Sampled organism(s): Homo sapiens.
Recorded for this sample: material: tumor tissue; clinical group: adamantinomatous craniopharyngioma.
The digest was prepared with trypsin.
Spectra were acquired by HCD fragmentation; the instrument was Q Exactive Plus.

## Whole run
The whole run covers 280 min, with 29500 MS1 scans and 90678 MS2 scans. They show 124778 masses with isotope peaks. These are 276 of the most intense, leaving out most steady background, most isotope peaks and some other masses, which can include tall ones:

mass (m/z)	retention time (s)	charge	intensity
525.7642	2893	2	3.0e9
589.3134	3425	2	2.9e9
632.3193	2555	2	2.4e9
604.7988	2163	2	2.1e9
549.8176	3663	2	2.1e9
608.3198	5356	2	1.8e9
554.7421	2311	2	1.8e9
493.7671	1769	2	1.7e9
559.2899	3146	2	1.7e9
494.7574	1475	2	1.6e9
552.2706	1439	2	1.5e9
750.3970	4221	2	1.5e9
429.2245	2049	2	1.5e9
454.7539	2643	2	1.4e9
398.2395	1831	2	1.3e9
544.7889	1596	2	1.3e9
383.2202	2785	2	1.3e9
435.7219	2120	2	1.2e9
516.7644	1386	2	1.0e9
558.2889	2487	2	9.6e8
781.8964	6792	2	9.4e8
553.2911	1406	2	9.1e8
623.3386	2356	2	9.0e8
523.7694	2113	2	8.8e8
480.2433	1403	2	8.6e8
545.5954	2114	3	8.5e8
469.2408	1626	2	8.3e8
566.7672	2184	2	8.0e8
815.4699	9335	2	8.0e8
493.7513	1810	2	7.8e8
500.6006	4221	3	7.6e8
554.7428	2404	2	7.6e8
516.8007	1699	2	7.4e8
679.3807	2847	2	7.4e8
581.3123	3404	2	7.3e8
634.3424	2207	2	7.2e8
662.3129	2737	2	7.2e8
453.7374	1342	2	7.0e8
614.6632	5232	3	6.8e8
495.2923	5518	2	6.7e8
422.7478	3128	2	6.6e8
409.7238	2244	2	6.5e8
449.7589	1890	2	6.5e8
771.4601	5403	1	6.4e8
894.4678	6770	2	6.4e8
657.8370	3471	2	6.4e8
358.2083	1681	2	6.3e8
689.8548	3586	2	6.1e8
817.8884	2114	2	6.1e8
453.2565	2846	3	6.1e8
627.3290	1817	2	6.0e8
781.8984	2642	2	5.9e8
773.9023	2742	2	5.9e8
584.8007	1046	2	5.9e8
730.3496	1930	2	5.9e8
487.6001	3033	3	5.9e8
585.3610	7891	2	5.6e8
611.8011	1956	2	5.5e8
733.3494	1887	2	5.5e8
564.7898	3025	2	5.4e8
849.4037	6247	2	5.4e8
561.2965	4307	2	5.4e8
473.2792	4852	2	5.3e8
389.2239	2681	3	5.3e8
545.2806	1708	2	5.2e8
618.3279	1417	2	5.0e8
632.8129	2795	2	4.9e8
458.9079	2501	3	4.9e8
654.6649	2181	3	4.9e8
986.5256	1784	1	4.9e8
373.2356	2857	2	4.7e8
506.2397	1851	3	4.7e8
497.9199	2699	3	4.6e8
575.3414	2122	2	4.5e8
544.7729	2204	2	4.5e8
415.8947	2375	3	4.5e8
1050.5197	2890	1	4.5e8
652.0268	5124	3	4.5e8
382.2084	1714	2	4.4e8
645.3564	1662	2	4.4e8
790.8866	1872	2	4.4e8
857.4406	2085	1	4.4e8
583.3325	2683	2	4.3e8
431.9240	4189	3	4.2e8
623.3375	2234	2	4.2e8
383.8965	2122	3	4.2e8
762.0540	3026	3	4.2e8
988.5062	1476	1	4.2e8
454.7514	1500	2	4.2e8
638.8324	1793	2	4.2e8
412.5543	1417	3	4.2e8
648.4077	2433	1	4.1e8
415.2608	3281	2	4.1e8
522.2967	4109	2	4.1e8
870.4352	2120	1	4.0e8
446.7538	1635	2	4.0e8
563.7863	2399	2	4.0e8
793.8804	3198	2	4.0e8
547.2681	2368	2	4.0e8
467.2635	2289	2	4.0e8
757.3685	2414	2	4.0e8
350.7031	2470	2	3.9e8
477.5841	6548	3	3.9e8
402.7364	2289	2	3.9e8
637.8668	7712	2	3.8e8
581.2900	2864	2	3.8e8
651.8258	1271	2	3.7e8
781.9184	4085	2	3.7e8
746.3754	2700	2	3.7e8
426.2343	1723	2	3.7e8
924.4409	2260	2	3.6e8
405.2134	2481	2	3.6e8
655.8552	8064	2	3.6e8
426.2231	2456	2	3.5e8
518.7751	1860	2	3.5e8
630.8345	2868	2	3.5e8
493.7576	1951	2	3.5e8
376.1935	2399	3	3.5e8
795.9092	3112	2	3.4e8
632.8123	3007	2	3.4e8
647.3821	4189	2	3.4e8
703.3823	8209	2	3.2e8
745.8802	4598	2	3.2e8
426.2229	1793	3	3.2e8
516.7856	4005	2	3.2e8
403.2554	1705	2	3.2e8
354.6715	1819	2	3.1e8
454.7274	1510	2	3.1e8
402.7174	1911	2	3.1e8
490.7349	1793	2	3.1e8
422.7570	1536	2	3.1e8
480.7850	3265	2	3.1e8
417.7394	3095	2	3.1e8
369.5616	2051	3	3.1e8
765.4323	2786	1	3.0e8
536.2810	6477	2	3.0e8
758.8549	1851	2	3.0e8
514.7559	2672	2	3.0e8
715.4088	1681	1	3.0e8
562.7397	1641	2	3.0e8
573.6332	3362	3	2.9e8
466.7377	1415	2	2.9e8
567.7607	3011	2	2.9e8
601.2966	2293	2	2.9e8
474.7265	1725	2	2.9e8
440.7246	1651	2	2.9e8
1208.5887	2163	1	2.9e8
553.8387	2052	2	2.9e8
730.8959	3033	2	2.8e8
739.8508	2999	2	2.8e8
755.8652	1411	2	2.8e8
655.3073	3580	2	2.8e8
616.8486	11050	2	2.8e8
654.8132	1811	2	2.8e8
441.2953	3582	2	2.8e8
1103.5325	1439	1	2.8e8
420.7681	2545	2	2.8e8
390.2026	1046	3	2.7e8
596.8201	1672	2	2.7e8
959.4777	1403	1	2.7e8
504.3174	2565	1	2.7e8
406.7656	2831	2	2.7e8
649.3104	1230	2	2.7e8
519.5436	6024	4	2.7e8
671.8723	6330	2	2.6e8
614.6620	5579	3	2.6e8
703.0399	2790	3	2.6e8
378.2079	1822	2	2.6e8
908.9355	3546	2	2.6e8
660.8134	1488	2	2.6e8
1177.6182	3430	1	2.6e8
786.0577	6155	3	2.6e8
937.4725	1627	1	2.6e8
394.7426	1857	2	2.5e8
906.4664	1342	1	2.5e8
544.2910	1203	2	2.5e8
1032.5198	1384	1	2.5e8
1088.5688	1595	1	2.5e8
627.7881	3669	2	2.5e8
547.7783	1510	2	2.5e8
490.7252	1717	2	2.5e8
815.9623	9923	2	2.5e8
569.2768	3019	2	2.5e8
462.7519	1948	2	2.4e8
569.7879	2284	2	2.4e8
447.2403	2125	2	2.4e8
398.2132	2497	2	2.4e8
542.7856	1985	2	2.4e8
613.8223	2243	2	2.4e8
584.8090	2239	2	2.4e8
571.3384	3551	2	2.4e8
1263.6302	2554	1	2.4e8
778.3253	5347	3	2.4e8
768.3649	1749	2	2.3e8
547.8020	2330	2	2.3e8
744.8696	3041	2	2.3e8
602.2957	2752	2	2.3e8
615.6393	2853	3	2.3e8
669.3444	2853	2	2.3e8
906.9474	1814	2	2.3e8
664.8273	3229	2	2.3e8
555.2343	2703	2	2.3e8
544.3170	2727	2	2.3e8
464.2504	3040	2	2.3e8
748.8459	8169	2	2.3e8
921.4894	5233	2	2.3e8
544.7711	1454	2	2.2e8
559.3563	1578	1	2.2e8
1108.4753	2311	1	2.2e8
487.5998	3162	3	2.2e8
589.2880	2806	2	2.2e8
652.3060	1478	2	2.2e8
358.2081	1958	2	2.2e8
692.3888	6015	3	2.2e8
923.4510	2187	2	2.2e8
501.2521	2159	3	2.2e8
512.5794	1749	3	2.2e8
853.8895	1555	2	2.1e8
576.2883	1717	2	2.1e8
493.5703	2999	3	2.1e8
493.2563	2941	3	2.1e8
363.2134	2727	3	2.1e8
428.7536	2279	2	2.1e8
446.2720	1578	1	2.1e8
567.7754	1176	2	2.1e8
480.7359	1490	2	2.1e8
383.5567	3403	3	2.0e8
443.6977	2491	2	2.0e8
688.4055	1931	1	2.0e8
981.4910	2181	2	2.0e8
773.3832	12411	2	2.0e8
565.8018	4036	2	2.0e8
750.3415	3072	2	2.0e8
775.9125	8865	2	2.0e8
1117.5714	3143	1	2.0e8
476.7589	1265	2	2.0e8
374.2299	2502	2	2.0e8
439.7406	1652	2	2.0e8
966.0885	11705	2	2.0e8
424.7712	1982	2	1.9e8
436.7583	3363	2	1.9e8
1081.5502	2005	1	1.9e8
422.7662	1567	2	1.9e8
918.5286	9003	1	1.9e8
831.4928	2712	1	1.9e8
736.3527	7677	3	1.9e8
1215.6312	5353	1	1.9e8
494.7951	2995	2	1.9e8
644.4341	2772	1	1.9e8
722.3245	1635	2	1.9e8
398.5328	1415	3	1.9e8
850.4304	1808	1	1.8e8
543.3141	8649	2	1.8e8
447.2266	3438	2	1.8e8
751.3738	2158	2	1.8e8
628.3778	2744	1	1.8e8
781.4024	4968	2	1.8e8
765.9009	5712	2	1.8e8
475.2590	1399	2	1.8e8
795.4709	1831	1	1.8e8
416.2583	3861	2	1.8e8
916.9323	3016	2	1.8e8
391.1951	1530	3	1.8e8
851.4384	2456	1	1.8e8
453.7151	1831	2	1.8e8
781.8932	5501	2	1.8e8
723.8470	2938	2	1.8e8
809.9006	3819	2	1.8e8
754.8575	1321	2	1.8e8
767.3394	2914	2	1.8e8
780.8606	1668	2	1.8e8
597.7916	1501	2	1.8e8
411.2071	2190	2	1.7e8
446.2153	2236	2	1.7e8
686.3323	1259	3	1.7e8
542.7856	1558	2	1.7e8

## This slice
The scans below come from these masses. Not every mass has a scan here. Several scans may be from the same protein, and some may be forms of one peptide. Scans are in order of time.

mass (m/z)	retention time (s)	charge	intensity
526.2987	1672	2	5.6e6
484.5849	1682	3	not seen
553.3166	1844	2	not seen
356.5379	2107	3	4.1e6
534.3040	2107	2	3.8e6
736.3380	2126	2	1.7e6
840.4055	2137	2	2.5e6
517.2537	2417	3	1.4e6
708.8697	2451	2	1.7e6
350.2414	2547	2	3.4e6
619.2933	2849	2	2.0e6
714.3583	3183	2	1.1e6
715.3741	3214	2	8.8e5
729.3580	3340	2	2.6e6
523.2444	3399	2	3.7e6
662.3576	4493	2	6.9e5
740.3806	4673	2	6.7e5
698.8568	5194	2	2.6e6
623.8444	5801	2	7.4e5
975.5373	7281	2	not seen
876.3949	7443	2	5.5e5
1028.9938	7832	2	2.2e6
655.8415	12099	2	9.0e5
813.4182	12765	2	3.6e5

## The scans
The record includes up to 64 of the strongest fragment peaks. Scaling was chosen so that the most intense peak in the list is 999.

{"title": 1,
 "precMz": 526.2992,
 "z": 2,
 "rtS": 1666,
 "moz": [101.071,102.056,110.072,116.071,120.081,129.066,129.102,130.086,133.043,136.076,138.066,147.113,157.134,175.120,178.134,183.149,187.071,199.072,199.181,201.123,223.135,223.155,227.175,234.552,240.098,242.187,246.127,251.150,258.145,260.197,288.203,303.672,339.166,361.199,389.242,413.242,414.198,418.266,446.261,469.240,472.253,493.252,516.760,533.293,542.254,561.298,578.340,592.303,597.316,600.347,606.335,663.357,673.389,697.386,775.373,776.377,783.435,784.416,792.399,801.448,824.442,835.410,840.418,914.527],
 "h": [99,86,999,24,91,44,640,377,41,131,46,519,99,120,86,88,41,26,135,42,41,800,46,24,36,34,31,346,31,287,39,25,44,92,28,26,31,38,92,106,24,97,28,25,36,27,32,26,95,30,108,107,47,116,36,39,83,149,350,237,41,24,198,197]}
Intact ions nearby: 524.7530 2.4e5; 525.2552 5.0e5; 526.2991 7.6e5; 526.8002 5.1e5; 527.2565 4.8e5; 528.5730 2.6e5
Ranked matches:
1. HIQNIGEIK (99%)
Protein: DENN domain-containing protein 5A (DENND5A, Q6IQ26)
Annotated peaks:
147.113  y_1
260.197  y_2
389.242  y_3
446.261  y_4
673.389  y_6
801.448  y_7
914.527  y_8
251.150  b_2
493.252  b_4
606.335  b_5
303.672  b_5++
663.357  b_6
792.399  b_7
129.102  y_1-H2O
130.086  y_1-NH3
242.187  y_2-H2O
783.435  y_7-H2O
784.416  y_7-NH3
361.199  b_3-H2O
775.373  b_7-NH3
223.155  a_2
578.340  a_5
187.071  internal GE
413.242  internal IGEI
414.198  internal NIGE
101.071  imm. Q
102.056  imm. E
110.072  imm. H

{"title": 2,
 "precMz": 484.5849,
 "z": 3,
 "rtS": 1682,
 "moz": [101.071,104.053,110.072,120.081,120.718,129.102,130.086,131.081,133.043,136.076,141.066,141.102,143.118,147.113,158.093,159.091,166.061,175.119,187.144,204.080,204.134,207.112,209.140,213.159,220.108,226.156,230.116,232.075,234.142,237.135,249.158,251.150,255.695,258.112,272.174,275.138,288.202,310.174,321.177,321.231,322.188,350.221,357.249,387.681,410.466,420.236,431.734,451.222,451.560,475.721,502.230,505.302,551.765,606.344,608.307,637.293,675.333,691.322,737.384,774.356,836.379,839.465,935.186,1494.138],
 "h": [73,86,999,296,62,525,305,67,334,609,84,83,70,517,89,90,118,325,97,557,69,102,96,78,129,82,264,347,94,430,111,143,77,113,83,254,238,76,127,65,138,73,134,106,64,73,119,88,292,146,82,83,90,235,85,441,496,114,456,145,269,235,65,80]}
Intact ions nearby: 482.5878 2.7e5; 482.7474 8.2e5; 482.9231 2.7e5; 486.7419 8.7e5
Ranked matches:
1. VHLVTQHGEEFR (99%)
Protein: ATP-dependent RNA helicase DHX58 (DHX58, Q96C10)
Annotated peaks:
175.119  y_1
322.188  y_2
451.222  y_3
637.293  y_5
774.356  y_6
387.681  y_6++
502.230  y_8++
551.765  y_9++
608.307  y_10++
451.560  y_11+++
237.135  b_2
350.221  b_3
158.093  y_1-NH3
209.140  a_2
101.071  imm. Q
110.072  imm. H
120.081  imm. F

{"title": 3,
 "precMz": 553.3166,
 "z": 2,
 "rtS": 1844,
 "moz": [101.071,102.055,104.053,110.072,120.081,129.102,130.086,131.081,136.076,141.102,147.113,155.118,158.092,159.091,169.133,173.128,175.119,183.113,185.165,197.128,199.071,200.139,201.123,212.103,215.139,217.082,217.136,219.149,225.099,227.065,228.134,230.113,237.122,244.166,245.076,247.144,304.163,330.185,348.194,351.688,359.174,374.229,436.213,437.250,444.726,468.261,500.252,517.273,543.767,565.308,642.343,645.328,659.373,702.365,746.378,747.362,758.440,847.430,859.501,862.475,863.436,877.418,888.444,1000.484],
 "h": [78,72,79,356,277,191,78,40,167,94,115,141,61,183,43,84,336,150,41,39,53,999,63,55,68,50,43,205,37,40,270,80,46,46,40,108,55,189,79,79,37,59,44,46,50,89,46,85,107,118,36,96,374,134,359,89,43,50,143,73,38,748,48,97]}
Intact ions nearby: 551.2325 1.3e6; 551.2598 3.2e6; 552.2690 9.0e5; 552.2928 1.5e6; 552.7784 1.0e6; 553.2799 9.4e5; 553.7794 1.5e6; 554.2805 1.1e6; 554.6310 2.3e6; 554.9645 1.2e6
Ranked matches:
1. FVTVPLHHR (98%)
Protein: Discoidin domain-containing receptor 2 (DDR2, Q16832)
Annotated peaks:
175.119  y_1
659.373  y_5
330.185  y_5++
758.440  y_6
859.501  y_7
247.144  b_2
348.194  b_3
158.092  y_1-NH3
642.343  y_5-NH3
219.149  a_2
110.072  imm. H
120.081  imm. F

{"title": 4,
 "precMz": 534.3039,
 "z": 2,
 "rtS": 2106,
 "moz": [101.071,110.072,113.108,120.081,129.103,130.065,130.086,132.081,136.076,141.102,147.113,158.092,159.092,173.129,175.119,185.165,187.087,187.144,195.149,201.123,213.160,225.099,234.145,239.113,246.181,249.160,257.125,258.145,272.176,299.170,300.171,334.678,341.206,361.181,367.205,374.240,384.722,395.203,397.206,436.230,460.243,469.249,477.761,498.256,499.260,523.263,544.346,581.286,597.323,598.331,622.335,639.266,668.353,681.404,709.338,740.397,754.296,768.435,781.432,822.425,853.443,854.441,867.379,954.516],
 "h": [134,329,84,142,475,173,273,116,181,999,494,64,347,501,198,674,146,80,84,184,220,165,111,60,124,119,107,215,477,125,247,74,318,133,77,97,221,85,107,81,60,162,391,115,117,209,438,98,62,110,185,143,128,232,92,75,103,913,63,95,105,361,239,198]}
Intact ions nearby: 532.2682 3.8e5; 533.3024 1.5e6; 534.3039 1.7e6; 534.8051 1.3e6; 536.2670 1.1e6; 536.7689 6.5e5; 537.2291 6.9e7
Ranked matches:
1. IWSHGLQVK (99%)
Protein: DENN domain-containing protein 5A (DENND5A, Q6IQ26) (or a close relative)
Annotated peaks:
147.113  y_1
246.181  y_2
374.240  y_3
544.346  y_5
681.404  y_6
341.206  y_6++
768.435  y_7
384.722  y_7++
954.516  y_8
477.761  y_8++
300.171  b_2
581.286  b_5
822.425  b_7
129.103  y_1-H2O
130.086  y_1-NH3
469.249  y_8-NH3++
272.176  a_2
225.099  internal SH
299.170  internal GLQ
395.203  internal SHGL
436.230  internal HGLQ
101.071  imm. Q
110.072  imm. H
159.092  imm. W

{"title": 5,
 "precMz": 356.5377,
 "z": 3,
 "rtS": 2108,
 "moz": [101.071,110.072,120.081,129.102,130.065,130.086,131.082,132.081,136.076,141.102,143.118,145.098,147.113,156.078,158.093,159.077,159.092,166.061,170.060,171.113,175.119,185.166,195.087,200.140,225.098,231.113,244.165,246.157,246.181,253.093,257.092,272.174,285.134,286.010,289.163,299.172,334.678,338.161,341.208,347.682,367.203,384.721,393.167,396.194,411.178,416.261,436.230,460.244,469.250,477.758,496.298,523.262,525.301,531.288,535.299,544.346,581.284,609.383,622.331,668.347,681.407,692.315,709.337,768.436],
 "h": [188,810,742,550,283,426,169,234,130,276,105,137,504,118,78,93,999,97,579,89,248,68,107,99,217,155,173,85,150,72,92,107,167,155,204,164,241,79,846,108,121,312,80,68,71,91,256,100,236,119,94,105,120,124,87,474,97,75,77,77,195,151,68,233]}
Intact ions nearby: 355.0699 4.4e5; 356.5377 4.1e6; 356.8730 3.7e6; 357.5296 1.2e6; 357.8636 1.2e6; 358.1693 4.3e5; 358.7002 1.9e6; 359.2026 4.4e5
The same neutral mass as scan 4, at another charge and at about the same time. Shared peaks include that scan's y_1, y_2, y_5, y_6, y_6++, y_7, y_7++ and y_8++.
Ranked matches:
1. IWSHGLQVK (98%)
Protein: DENN domain-containing protein 5A (DENND5A, Q6IQ26) (or a close relative)
Annotated peaks:
147.113  y_1
246.181  y_2
244.165  y_4++
544.346  y_5
681.407  y_6
341.208  y_6++
768.436  y_7
384.721  y_7++
477.758  y_8++
581.284  b_5
129.102  y_1-H2O
130.086  y_1-NH3
469.250  y_8-NH3++
272.174  a_2
143.118  internal GL-CO
171.113  internal GL
195.087  internal HG
225.098  internal SH
299.172  internal GLQ
393.167  internal WSH-H2O
411.178  internal WSH
436.230  internal HGLQ
101.071  imm. Q
110.072  imm. H
159.092  imm. W

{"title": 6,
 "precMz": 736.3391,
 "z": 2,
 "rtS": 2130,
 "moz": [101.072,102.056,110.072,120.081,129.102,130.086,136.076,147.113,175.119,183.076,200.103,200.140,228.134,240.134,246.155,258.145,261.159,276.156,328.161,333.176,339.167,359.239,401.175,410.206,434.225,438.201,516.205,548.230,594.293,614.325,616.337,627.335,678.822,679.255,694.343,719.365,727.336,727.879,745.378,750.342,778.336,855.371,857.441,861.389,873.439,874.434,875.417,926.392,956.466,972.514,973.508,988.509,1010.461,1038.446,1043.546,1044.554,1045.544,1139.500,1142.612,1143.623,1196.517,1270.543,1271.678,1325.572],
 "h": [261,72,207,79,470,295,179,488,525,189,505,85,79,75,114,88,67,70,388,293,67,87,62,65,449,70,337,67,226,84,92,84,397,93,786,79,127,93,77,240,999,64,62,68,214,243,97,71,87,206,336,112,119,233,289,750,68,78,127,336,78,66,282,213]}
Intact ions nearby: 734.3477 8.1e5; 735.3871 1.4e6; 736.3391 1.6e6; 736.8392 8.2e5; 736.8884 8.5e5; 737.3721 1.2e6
Ranked matches:
1. DREDYVPYTGEK (99%)
Protein: Tropomodulin-3 (TMOD3, Q9NYL9)
Annotated peaks:
147.113  y_1
276.156  y_2
333.176  y_3
434.225  y_4
694.343  y_6
956.466  y_8
678.822  y_11++
401.175  b_3
516.205  b_4
679.255  b_5
778.336  b_6
438.201  b_7++
1038.446  b_8
1139.500  b_9
1196.517  b_10
1325.572  b_11
129.102  y_1-H2O
130.086  y_1-NH3
258.145  y_2-H2O
339.167  y_6-NH3++
750.342  a_6
1010.461  a_8
727.336  parent-H2O++
102.056  imm. E
136.076  imm. Y
Looks chimeric with: AQQVAVQEQEIAR/2 at m/z 735.39, with y_1 175.119, b_2 200.103, y_2 246.155, b_3 328.161, y_3 359.239, y_5 616.337, y_7 873.439, y_8 972.514, y_9 1043.546, y_10 1142.612

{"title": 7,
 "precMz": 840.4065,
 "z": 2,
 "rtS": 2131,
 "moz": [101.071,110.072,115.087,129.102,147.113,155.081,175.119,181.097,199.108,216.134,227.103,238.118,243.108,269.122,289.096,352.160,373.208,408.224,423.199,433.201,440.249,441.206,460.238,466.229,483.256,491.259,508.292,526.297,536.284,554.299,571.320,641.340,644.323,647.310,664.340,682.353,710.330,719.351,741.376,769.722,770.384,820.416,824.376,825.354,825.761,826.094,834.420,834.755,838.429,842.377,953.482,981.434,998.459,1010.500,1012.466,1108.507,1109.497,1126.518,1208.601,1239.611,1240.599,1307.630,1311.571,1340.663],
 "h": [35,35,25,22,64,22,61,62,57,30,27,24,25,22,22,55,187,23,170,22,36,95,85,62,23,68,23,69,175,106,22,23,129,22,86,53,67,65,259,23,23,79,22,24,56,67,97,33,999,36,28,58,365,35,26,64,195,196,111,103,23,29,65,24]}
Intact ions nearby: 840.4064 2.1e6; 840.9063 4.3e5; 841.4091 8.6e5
Ranked matches:
1. AGGGPTLQC(cam)PPPSSPEK (99%)
Protein: Membrane-bound acylglycerophosphatidylinositol O-acyltransferase MBOAT7 (MBOAT7, Q96N66)
Annotated peaks:
147.113  y_1
373.208  y_3
460.238  y_4
644.323  y_6
741.376  y_7
838.429  y_8
998.459  y_9
1126.518  y_10
1239.611  y_11
1340.663  y_12
719.351  y_13++
243.108  b_4
441.206  b_6
554.299  b_7
682.353  b_8
842.377  b_9
129.102  y_1-H2O
820.416  y_8-H2O
981.434  y_9-NH3
1108.507  y_10-H2O
1109.497  y_10-NH3
423.199  b_6-H2O
536.284  b_7-H2O
664.340  b_8-H2O
824.376  b_9-H2O
825.354  b_9-NH3
101.071  a_2
526.297  a_7
155.081  internal GP
181.097  internal PT-H2O
199.108  internal PT
227.103  internal PE
269.122  internal GGGP
289.096  internal QC(cam)
440.249  internal PTLQ
466.229  internal PPPSS

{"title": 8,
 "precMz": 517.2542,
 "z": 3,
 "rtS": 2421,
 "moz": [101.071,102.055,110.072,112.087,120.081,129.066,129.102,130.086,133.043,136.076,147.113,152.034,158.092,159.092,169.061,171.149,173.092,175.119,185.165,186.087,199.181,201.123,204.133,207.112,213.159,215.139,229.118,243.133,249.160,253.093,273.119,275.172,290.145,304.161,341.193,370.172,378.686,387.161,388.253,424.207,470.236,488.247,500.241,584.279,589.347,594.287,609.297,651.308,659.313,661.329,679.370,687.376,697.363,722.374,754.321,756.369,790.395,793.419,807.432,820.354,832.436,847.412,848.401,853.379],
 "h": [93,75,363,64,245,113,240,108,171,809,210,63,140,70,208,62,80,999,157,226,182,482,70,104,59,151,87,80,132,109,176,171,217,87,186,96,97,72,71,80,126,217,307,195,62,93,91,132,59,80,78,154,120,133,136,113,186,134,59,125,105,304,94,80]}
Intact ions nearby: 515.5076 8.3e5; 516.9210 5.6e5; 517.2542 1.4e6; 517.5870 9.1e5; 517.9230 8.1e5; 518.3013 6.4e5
Ranked matches:
1. DLN(deam)HIC(cam)VINEHGK (95%)
Protein: Phosphoribosyltransferase domain-containing protein 1 (PRTFDC1, Q9NRG1)
Annotated peaks:
147.113  y_1
204.133  y_2
341.193  y_3
470.236  y_4
584.279  y_5
697.363  y_6
229.118  b_2
594.287  b_5
754.321  b_6
853.379  b_7
129.102  y_1-H2O
130.086  y_1-NH3
201.123  a_2
102.055  imm. E
110.072  imm. H
133.043  imm. C(cam)

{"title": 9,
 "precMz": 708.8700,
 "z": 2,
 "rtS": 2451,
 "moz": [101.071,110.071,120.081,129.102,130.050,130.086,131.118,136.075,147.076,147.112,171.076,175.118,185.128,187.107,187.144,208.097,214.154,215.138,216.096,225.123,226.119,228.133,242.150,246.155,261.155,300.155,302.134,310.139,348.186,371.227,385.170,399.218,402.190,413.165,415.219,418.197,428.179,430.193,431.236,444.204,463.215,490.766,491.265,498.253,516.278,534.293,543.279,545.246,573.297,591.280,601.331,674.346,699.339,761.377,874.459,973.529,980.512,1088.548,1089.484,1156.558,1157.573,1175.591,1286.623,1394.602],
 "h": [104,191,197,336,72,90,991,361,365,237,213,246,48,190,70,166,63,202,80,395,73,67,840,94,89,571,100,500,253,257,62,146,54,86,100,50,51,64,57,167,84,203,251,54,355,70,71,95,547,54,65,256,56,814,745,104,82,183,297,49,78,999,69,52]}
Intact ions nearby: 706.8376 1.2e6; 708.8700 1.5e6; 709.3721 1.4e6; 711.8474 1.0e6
Ranked matches:
1. LQSDVLSTGPASNK (99%)
Protein: DENN domain-containing protein 5A (DENND5A, Q6IQ26)
Annotated peaks:
147.112  y_1
261.155  y_2
348.186  y_3
516.278  y_5
573.297  y_6
674.346  y_7
761.377  y_8
874.459  y_9
973.529  y_10
1088.548  y_11
1175.591  y_12
242.150  b_2
444.204  b_4
543.279  b_5
129.102  y_1-H2O
130.086  y_1-NH3
1157.573  y_12-H2O
1286.623  y_13-NH3
225.123  b_2-NH3
980.512  b_10-H2O
214.154  a_2
216.096  internal QS
226.119  internal GPA
302.134  internal SDV
415.219  internal SDVL
430.193  internal QSDV
101.071  imm. Q

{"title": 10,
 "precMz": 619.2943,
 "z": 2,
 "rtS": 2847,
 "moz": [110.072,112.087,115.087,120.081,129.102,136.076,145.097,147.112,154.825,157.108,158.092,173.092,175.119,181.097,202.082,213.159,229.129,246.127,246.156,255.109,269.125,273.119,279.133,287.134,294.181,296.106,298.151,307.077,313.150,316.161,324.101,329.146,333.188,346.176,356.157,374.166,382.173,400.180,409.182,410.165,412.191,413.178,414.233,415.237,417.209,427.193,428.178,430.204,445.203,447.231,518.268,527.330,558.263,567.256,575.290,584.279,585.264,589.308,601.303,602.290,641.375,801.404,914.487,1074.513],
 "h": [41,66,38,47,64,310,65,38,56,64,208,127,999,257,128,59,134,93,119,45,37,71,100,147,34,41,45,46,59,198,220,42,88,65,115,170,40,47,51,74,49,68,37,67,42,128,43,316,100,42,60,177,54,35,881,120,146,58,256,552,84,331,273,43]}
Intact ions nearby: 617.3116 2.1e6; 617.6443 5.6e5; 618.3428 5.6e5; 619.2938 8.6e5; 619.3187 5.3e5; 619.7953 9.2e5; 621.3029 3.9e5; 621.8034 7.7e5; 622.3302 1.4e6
Ranked matches:
1. YC(cam)IC(cam)NPGVVR (99%)
Protein: IQ motif and SEC7 domain-containing protein 1 (IQSEC1, Q6DN90)
Annotated peaks:
175.119  y_1
527.330  y_5
641.375  y_6
801.404  y_7
914.487  y_8
1074.513  y_9
324.101  b_2
157.108  y_1-H2O
158.092  y_1-NH3
296.106  a_2
269.125  internal NPG
112.087  imm. R-NH3
136.076  imm. Y

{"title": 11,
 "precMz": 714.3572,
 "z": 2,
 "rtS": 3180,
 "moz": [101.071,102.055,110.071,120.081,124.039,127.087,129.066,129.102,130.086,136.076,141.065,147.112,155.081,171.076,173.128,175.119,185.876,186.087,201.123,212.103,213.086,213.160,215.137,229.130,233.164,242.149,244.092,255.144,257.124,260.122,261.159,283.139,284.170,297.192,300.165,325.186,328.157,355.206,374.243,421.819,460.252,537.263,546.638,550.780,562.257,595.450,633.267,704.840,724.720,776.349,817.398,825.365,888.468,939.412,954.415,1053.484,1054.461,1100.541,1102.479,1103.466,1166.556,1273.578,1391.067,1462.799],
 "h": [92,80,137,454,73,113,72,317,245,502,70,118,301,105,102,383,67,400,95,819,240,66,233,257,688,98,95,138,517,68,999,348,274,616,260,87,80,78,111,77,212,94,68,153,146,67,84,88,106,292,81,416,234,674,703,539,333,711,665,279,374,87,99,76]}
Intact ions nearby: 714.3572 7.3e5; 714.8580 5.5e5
Ranked matches:
1. AGGAAPDYWALAHK (99%)
Protein: IQ motif and SEC7 domain-containing protein 1 (IQSEC1, Q6DN90)
Annotated peaks:
147.112  y_1
284.170  y_2
355.206  y_3
888.468  y_7
1100.541  y_9
550.780  y_9++
129.066  b_2
186.087  b_3
257.124  b_4
328.157  b_5
129.102  y_1-H2O
130.086  y_1-NH3
101.071  a_2
229.130  a_4
300.165  a_5
633.267  internal PDYWA
110.071  imm. H
136.076  imm. Y

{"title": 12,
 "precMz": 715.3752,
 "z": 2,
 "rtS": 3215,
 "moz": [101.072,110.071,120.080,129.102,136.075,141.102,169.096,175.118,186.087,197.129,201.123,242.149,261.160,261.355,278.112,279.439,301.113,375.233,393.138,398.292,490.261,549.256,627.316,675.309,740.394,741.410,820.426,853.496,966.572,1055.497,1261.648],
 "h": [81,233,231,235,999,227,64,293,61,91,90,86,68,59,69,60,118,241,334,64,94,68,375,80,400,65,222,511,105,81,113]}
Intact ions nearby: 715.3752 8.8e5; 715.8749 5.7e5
Ranked matches:
1. YNDALLIHDTVR (99%)
Protein: ATP-dependent RNA helicase DHX58 (DHX58, Q96C10)
Annotated peaks:
175.118  y_1
375.233  y_3
490.261  y_4
627.316  y_5
740.394  y_6
853.496  y_7
966.572  y_8
278.112  b_2
393.138  b_3
1055.497  b_9
201.123  internal TV
301.113  internal NDA
110.071  imm. H
136.075  imm. Y

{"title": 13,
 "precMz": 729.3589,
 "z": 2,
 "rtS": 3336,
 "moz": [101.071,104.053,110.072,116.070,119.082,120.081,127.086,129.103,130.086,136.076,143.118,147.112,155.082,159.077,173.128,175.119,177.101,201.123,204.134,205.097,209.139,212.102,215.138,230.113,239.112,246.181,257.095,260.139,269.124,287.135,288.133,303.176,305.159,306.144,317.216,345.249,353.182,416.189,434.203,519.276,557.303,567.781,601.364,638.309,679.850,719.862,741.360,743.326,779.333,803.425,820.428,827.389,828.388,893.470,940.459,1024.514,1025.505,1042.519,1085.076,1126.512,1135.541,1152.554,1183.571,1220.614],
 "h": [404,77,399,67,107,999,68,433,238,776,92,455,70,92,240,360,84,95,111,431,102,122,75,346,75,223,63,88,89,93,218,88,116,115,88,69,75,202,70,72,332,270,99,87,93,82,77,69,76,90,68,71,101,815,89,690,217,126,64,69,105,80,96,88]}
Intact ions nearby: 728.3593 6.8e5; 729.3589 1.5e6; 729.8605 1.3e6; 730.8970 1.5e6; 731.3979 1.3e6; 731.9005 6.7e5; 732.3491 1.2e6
Ranked matches:
1. FGTQMYEQQVVK (99%)
Protein: ATP-dependent RNA helicase DHX58 (DHX58, Q96C10)
Annotated peaks:
147.112  y_1
246.181  y_2
345.249  y_3
601.364  y_5
893.470  y_7
1024.514  y_8
205.097  b_2
306.144  b_3
434.203  b_4
129.103  y_1-H2O
130.086  y_1-NH3
1135.541  y_9-NH3
567.781  y_9-H2O++
288.133  b_3-H2O
416.189  b_4-H2O
177.101  a_2
159.077  internal GT
212.102  internal TQ-H2O
230.113  internal TQ
269.124  internal GTQ-H2O
287.135  internal GTQ
101.071  imm. Q
104.053  imm. M
120.081  imm. F
136.076  imm. Y

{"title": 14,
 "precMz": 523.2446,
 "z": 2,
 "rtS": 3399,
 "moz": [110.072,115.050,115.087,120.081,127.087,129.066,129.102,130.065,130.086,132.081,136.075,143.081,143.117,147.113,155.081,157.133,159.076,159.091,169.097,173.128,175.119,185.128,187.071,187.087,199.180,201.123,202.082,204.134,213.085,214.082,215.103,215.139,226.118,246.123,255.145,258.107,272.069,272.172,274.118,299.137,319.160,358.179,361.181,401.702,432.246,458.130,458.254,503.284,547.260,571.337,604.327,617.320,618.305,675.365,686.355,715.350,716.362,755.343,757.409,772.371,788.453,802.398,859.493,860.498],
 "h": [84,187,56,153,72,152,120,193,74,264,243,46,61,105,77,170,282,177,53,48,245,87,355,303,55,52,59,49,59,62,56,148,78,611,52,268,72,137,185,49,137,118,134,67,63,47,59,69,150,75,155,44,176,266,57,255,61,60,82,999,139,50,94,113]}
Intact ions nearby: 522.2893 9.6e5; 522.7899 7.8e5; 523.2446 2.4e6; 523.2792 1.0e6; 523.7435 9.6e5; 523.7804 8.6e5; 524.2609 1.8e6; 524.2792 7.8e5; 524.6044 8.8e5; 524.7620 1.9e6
Ranked matches:
1. SWGPAWGER (99%)
Protein: Tubulointerstitial nephritis antigen-like (TINAGL1, Q9GZM7)
Annotated peaks:
175.119  y_1
361.181  y_3
547.260  y_4
715.350  y_6
358.179  y_6++
772.371  y_7
274.118  b_2
755.343  y_7-NH3
246.123  a_2
226.118  internal GPA
159.091  imm. W

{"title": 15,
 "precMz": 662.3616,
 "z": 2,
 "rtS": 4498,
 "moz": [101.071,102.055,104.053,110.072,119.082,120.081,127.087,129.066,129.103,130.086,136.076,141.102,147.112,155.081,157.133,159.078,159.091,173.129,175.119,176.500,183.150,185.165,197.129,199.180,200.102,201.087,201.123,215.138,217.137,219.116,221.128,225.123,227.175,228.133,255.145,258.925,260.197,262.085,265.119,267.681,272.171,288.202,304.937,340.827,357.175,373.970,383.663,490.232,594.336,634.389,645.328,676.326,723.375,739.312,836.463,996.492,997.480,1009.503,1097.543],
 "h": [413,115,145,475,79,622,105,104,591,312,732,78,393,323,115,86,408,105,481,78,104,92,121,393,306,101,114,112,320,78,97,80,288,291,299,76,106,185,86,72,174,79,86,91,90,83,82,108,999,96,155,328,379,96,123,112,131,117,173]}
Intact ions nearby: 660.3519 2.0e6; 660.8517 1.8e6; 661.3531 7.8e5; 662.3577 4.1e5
Ranked matches:
1. LLTC(cam)IEPPQPR (90%)
Protein: Serine/threonine-protein phosphatase 6 regulatory subunit 3 (PPP6R3, Q5H9R7)
Annotated peaks:
175.119  y_1
272.171  y_2
594.336  y_5
723.375  y_6
836.463  y_7
996.492  y_8
1097.543  y_9
227.175  b_2
255.145  y_2-NH3
490.232  y_8-NH3++
199.180  a_2
101.071  imm. Q
102.055  imm. E

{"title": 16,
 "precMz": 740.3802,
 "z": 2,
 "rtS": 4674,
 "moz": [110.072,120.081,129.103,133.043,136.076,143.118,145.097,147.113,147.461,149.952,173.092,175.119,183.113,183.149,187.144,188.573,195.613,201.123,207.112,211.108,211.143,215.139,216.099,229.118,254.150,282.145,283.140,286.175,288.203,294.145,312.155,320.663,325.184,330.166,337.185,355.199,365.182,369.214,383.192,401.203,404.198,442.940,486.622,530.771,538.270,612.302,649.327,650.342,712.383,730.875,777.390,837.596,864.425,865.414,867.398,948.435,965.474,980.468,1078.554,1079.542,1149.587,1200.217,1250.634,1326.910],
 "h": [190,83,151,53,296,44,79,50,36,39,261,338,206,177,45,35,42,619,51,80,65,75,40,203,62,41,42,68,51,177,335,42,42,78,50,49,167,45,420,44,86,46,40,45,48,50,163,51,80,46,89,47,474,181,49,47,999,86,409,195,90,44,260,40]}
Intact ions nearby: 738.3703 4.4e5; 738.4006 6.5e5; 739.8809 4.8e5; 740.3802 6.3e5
Ranked matches:
1. EVTALTSQTEMLR picked at isotope +1 (99%)
Protein: CAP-Gly domain-containing linker protein 2 (CLIP2, Q9UDT6)
Annotated peaks:
175.119  y_1
288.203  y_2
649.327  y_5
777.390  y_6
864.425  y_7
965.474  y_8
1078.554  y_9
1149.587  y_10
1250.634  y_11
229.118  b_2
330.166  b_3
401.203  b_4
530.771  y_9-H2O++
211.108  b_2-H2O
312.155  b_3-H2O
383.192  b_4-H2O
201.123  a_2
730.875  parent-H2O++
145.097  internal TA-CO
173.092  internal TA
187.144  internal LT-CO
215.139  internal LT
216.099  internal SQ
286.175  internal TAL

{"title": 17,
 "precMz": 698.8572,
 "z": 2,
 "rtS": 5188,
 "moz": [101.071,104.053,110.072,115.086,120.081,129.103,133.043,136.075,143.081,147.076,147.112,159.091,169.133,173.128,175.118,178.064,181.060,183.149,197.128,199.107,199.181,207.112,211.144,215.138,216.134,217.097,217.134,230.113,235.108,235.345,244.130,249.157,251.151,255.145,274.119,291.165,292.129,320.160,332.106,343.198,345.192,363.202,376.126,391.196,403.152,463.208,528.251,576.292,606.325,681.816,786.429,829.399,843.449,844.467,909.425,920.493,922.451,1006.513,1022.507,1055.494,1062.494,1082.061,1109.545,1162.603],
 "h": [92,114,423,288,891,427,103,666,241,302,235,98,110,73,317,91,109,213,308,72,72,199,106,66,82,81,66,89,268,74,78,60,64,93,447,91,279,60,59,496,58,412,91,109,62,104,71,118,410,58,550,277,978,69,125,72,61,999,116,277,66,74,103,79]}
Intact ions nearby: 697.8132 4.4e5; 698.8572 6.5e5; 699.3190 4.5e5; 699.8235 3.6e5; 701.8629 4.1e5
Ranked matches:
1. FSGVYGPIIC(cam)QR (99%)
Protein: DENN domain-containing protein 5A (DENND5A, Q6IQ26)
Annotated peaks:
175.118  y_1
463.208  y_3
576.292  y_4
786.429  y_6
843.449  y_7
1006.513  y_8
1162.603  y_10
235.108  b_2
292.129  b_3
391.196  b_4
217.097  b_2-H2O
274.119  b_3-H2O
207.112  a_2
363.202  a_4
183.149  internal PI-CO
211.144  internal PI
244.130  internal SGV
320.160  internal GVY
101.071  imm. Q
120.081  imm. F
133.043  imm. C(cam)
136.075  imm. Y

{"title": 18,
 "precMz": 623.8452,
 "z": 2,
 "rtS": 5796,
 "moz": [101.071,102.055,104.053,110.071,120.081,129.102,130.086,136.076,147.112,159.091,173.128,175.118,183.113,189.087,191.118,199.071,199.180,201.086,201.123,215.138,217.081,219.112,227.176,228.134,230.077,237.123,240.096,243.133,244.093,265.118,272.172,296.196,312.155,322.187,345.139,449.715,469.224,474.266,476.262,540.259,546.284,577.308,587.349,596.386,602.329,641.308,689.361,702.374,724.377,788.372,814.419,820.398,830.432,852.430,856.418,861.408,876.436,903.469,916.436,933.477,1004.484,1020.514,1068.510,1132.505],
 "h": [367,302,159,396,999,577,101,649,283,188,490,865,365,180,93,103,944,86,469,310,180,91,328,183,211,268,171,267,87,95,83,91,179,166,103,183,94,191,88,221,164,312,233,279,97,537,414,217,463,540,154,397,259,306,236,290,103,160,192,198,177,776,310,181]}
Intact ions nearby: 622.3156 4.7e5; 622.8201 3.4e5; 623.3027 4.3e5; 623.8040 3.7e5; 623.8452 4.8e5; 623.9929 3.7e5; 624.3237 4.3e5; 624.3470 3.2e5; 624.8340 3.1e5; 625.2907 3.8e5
Ranked matches:
1. LISLMSGELQR (99%)
Protein: C2 domain-containing protein 5 (C2CD5, Q86YS7)
Annotated peaks:
175.118  y_1
602.329  y_5
689.361  y_6
820.398  y_7
933.477  y_8
1020.514  y_9
227.176  b_2
702.374  b_7
296.196  b_3-H2O
199.180  a_2
101.071  imm. Q
102.055  imm. E
104.053  imm. M

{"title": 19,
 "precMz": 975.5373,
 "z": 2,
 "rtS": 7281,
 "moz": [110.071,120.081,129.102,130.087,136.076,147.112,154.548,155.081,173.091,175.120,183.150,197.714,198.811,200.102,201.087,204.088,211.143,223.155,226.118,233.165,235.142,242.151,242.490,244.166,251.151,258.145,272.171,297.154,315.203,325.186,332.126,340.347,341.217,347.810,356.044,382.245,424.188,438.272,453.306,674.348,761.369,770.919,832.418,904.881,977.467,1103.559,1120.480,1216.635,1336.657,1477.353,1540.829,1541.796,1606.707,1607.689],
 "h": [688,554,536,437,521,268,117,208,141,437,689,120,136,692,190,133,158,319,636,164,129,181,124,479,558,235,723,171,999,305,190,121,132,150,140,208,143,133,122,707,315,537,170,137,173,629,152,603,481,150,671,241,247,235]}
Ranked matches:
1. AQPLPQVLGLTASPGTGGASK (90%)
Protein: ATP-dependent RNA helicase DHX58 (DHX58, Q96C10)
Annotated peaks:
147.112  y_1
674.348  y_8
761.369  y_9
832.418  y_10
1103.559  y_13
1216.635  y_14
1540.829  y_17
770.919  y_17++
200.102  b_2
297.154  b_3
129.102  y_1-H2O
130.087  y_1-NH3
325.186  internal PQV
341.217  internal QVL
438.272  internal LPQV

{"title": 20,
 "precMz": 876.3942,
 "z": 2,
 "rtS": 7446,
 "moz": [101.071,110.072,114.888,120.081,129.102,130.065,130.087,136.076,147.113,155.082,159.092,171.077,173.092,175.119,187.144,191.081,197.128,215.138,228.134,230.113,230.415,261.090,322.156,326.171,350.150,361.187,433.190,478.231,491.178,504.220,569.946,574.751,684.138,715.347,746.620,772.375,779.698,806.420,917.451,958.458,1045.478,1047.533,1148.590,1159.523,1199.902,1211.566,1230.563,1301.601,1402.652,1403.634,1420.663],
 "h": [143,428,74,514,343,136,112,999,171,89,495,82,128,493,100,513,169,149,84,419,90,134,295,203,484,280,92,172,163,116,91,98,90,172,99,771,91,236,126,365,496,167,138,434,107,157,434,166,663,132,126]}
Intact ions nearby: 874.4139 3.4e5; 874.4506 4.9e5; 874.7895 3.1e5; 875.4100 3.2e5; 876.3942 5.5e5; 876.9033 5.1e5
Relative to scan 14, this peptide measures about 706.30 Da heavier. The peaks in common include scan 14's y_1, y_3, y_6 and y_7.
Ranked matches:
1. YWTAANSWGPAWGER (90%)
Protein: Tubulointerstitial nephritis antigen-like (TINAGL1, Q9GZM7)
Annotated peaks:
175.119  y_1
361.187  y_3
715.347  y_6
772.375  y_7
958.458  y_8
1045.478  y_9
1159.523  y_10
1230.563  y_11
1301.601  y_12
1402.652  y_13
350.150  b_2
433.190  b_3-H2O
504.220  b_4-H2O
322.156  a_2
155.082  internal GP
173.092  internal TA
136.076  imm. Y
159.092  imm. W

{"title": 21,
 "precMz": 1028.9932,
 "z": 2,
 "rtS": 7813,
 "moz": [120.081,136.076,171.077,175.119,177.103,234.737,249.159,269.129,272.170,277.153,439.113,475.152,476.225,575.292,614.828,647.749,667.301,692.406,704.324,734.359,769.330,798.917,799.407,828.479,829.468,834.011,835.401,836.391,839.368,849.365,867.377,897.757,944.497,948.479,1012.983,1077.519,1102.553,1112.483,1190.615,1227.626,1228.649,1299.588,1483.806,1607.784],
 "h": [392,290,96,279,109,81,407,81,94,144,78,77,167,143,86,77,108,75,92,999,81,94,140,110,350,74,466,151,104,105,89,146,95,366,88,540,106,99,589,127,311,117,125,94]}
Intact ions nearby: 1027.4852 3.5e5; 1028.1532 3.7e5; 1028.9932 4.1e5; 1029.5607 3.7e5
Ranked matches: not identified

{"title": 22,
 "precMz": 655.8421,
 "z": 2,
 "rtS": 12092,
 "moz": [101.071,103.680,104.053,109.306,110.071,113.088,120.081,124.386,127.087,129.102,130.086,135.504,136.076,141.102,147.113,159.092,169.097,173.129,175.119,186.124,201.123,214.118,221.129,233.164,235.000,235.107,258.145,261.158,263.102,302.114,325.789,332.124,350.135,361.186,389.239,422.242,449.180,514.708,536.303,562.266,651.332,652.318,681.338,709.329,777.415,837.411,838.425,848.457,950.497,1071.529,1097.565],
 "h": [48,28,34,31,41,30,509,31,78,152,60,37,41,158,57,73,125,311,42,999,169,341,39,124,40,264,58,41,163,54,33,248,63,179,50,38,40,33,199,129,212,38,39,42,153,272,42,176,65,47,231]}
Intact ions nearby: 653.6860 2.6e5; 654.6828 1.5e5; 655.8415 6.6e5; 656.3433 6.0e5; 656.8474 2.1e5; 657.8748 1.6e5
Ranked matches:
1. NVFIWDFLEK (85%)
2. NVFIWDFIEK (15%)
Mass alone cannot separate the I and L versions.
Protein: DENN domain-containing protein 5A (DENND5A, Q6IQ26) (or a close relative)
Annotated peaks for the first candidate:
147.113  y_1
389.239  y_3
536.303  y_4
651.332  y_5
837.411  y_6
950.497  y_7
1097.565  y_8
214.118  b_2
361.186  b_3
129.102  y_1-H2O
130.086  y_1-NH3
258.145  y_2-H2O
186.124  a_2
233.164  internal FI-CO
235.107  internal DF-CO
261.158  internal FI
263.102  internal DF
302.114  internal WD
449.180  internal WDF
562.266  internal FIWD
120.081  imm. F
159.092  imm. W

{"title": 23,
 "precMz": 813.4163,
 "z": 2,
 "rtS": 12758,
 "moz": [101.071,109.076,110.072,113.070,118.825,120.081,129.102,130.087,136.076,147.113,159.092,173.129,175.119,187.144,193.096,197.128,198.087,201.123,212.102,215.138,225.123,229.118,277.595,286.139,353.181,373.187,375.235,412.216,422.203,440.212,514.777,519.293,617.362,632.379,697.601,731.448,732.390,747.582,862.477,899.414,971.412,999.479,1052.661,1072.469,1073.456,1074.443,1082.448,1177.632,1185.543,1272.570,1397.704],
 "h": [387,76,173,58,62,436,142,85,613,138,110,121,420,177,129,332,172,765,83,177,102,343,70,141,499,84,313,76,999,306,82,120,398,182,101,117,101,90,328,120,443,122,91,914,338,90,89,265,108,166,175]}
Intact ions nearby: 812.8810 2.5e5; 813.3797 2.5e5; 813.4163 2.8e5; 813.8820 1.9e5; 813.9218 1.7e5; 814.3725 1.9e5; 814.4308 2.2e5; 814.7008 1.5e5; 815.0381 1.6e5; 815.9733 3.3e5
Ranked matches:
1. DIGYSDIMVLC(cam)VLK (99%)
Protein: Phosphoribosyltransferase domain-containing protein 1 (PRTFDC1, Q9NRG1)
Annotated peaks:
147.113  y_1
519.293  y_4
632.379  y_5
731.448  y_6
1177.632  y_10
1397.704  y_12
229.118  b_2
286.139  b_3
129.102  y_1-H2O
130.087  y_1-NH3
201.123  a_2
373.187  internal VLC(cam)
136.076  imm. Y

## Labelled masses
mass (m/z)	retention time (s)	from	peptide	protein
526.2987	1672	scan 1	HIQNIGEIK	DENND5A
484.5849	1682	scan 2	VHLVTQHGEEFR	DHX58
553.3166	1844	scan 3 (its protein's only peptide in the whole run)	FVTVPLHHR	DDR2 (rests on one peptide)
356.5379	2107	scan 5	IWSHGLQVK	DENND5A (or a close relative)
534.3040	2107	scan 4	IWSHGLQVK	DENND5A (or a close relative)
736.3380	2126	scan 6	DREDYVPYTGEK	TMOD3
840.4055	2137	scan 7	AGGGPTLQC(cam)PPPSSPEK	MBOAT7
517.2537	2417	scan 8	DLN(deam)HIC(cam)VINEHGK	PRTFDC1
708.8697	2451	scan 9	LQSDVLSTGPASNK	DENND5A
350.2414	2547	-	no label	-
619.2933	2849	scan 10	YC(cam)IC(cam)NPGVVR	IQSEC1
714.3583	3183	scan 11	AGGAAPDYWALAHK	IQSEC1
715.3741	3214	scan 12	YNDALLIHDTVR	DHX58
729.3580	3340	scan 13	FGTQMYEQQVVK	DHX58
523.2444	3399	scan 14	SWGPAWGER	TINAGL1
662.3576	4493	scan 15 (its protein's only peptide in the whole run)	LLTC(cam)IEPPQPR	PPP6R3 (rests on one peptide)
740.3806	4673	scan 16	EVTALTSQTEMLR picked at isotope +1	CLIP2
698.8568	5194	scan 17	FSGVYGPIIC(cam)QR	DENND5A
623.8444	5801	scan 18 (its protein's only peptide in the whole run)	LISLMSGELQR	C2CD5 (rests on one peptide)
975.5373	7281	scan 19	AQPLPQVLGLTASPGTGGASK	DHX58
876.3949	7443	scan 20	YWTAANSWGPAWGER	TINAGL1
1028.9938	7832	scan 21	no label	-
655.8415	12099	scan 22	NVFIWDFLEK	DENND5A (or a close relative)
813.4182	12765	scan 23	DIGYSDIMVLC(cam)VLK	PRTFDC1

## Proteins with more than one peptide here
- Scans 1, 4, 5, 9, 17 and 22: 5 peptides of DENN domain-containing protein 5A (DENND5A, Q6IQ26). These scans cover residues 262-273, 673-686, 803-811, 870-878 and 1163-1172 of its 1287 residues. 2 of the peptides could also come from a close relative.
- Scans 2, 12, 13 and 19: 4 peptides of ATP-dependent RNA helicase DHX58 (DHX58, Q96C10). These scans cover residues 57-68, 157-177, 253-264 and 287-298 of its 678 residues.
- Scans 8 and 23: 2 peptides of Phosphoribosyltransferase domain-containing protein 1 (PRTFDC1, Q9NRG1). These scans cover residues 63-76 and 208-220 of its 225 residues.
- Scans 10 and 11: 2 peptides of IQ motif and SEC7 domain-containing protein 1 (IQSEC1, Q6DN90). These scans cover residues 336-349 and 635-644 of its 963 residues.
- Scans 14 and 20: 2 peptides of Tubulointerstitial nephritis antigen-like (TINAGL1, Q9GZM7). These scans cover residues 420-434 of its 467 residues.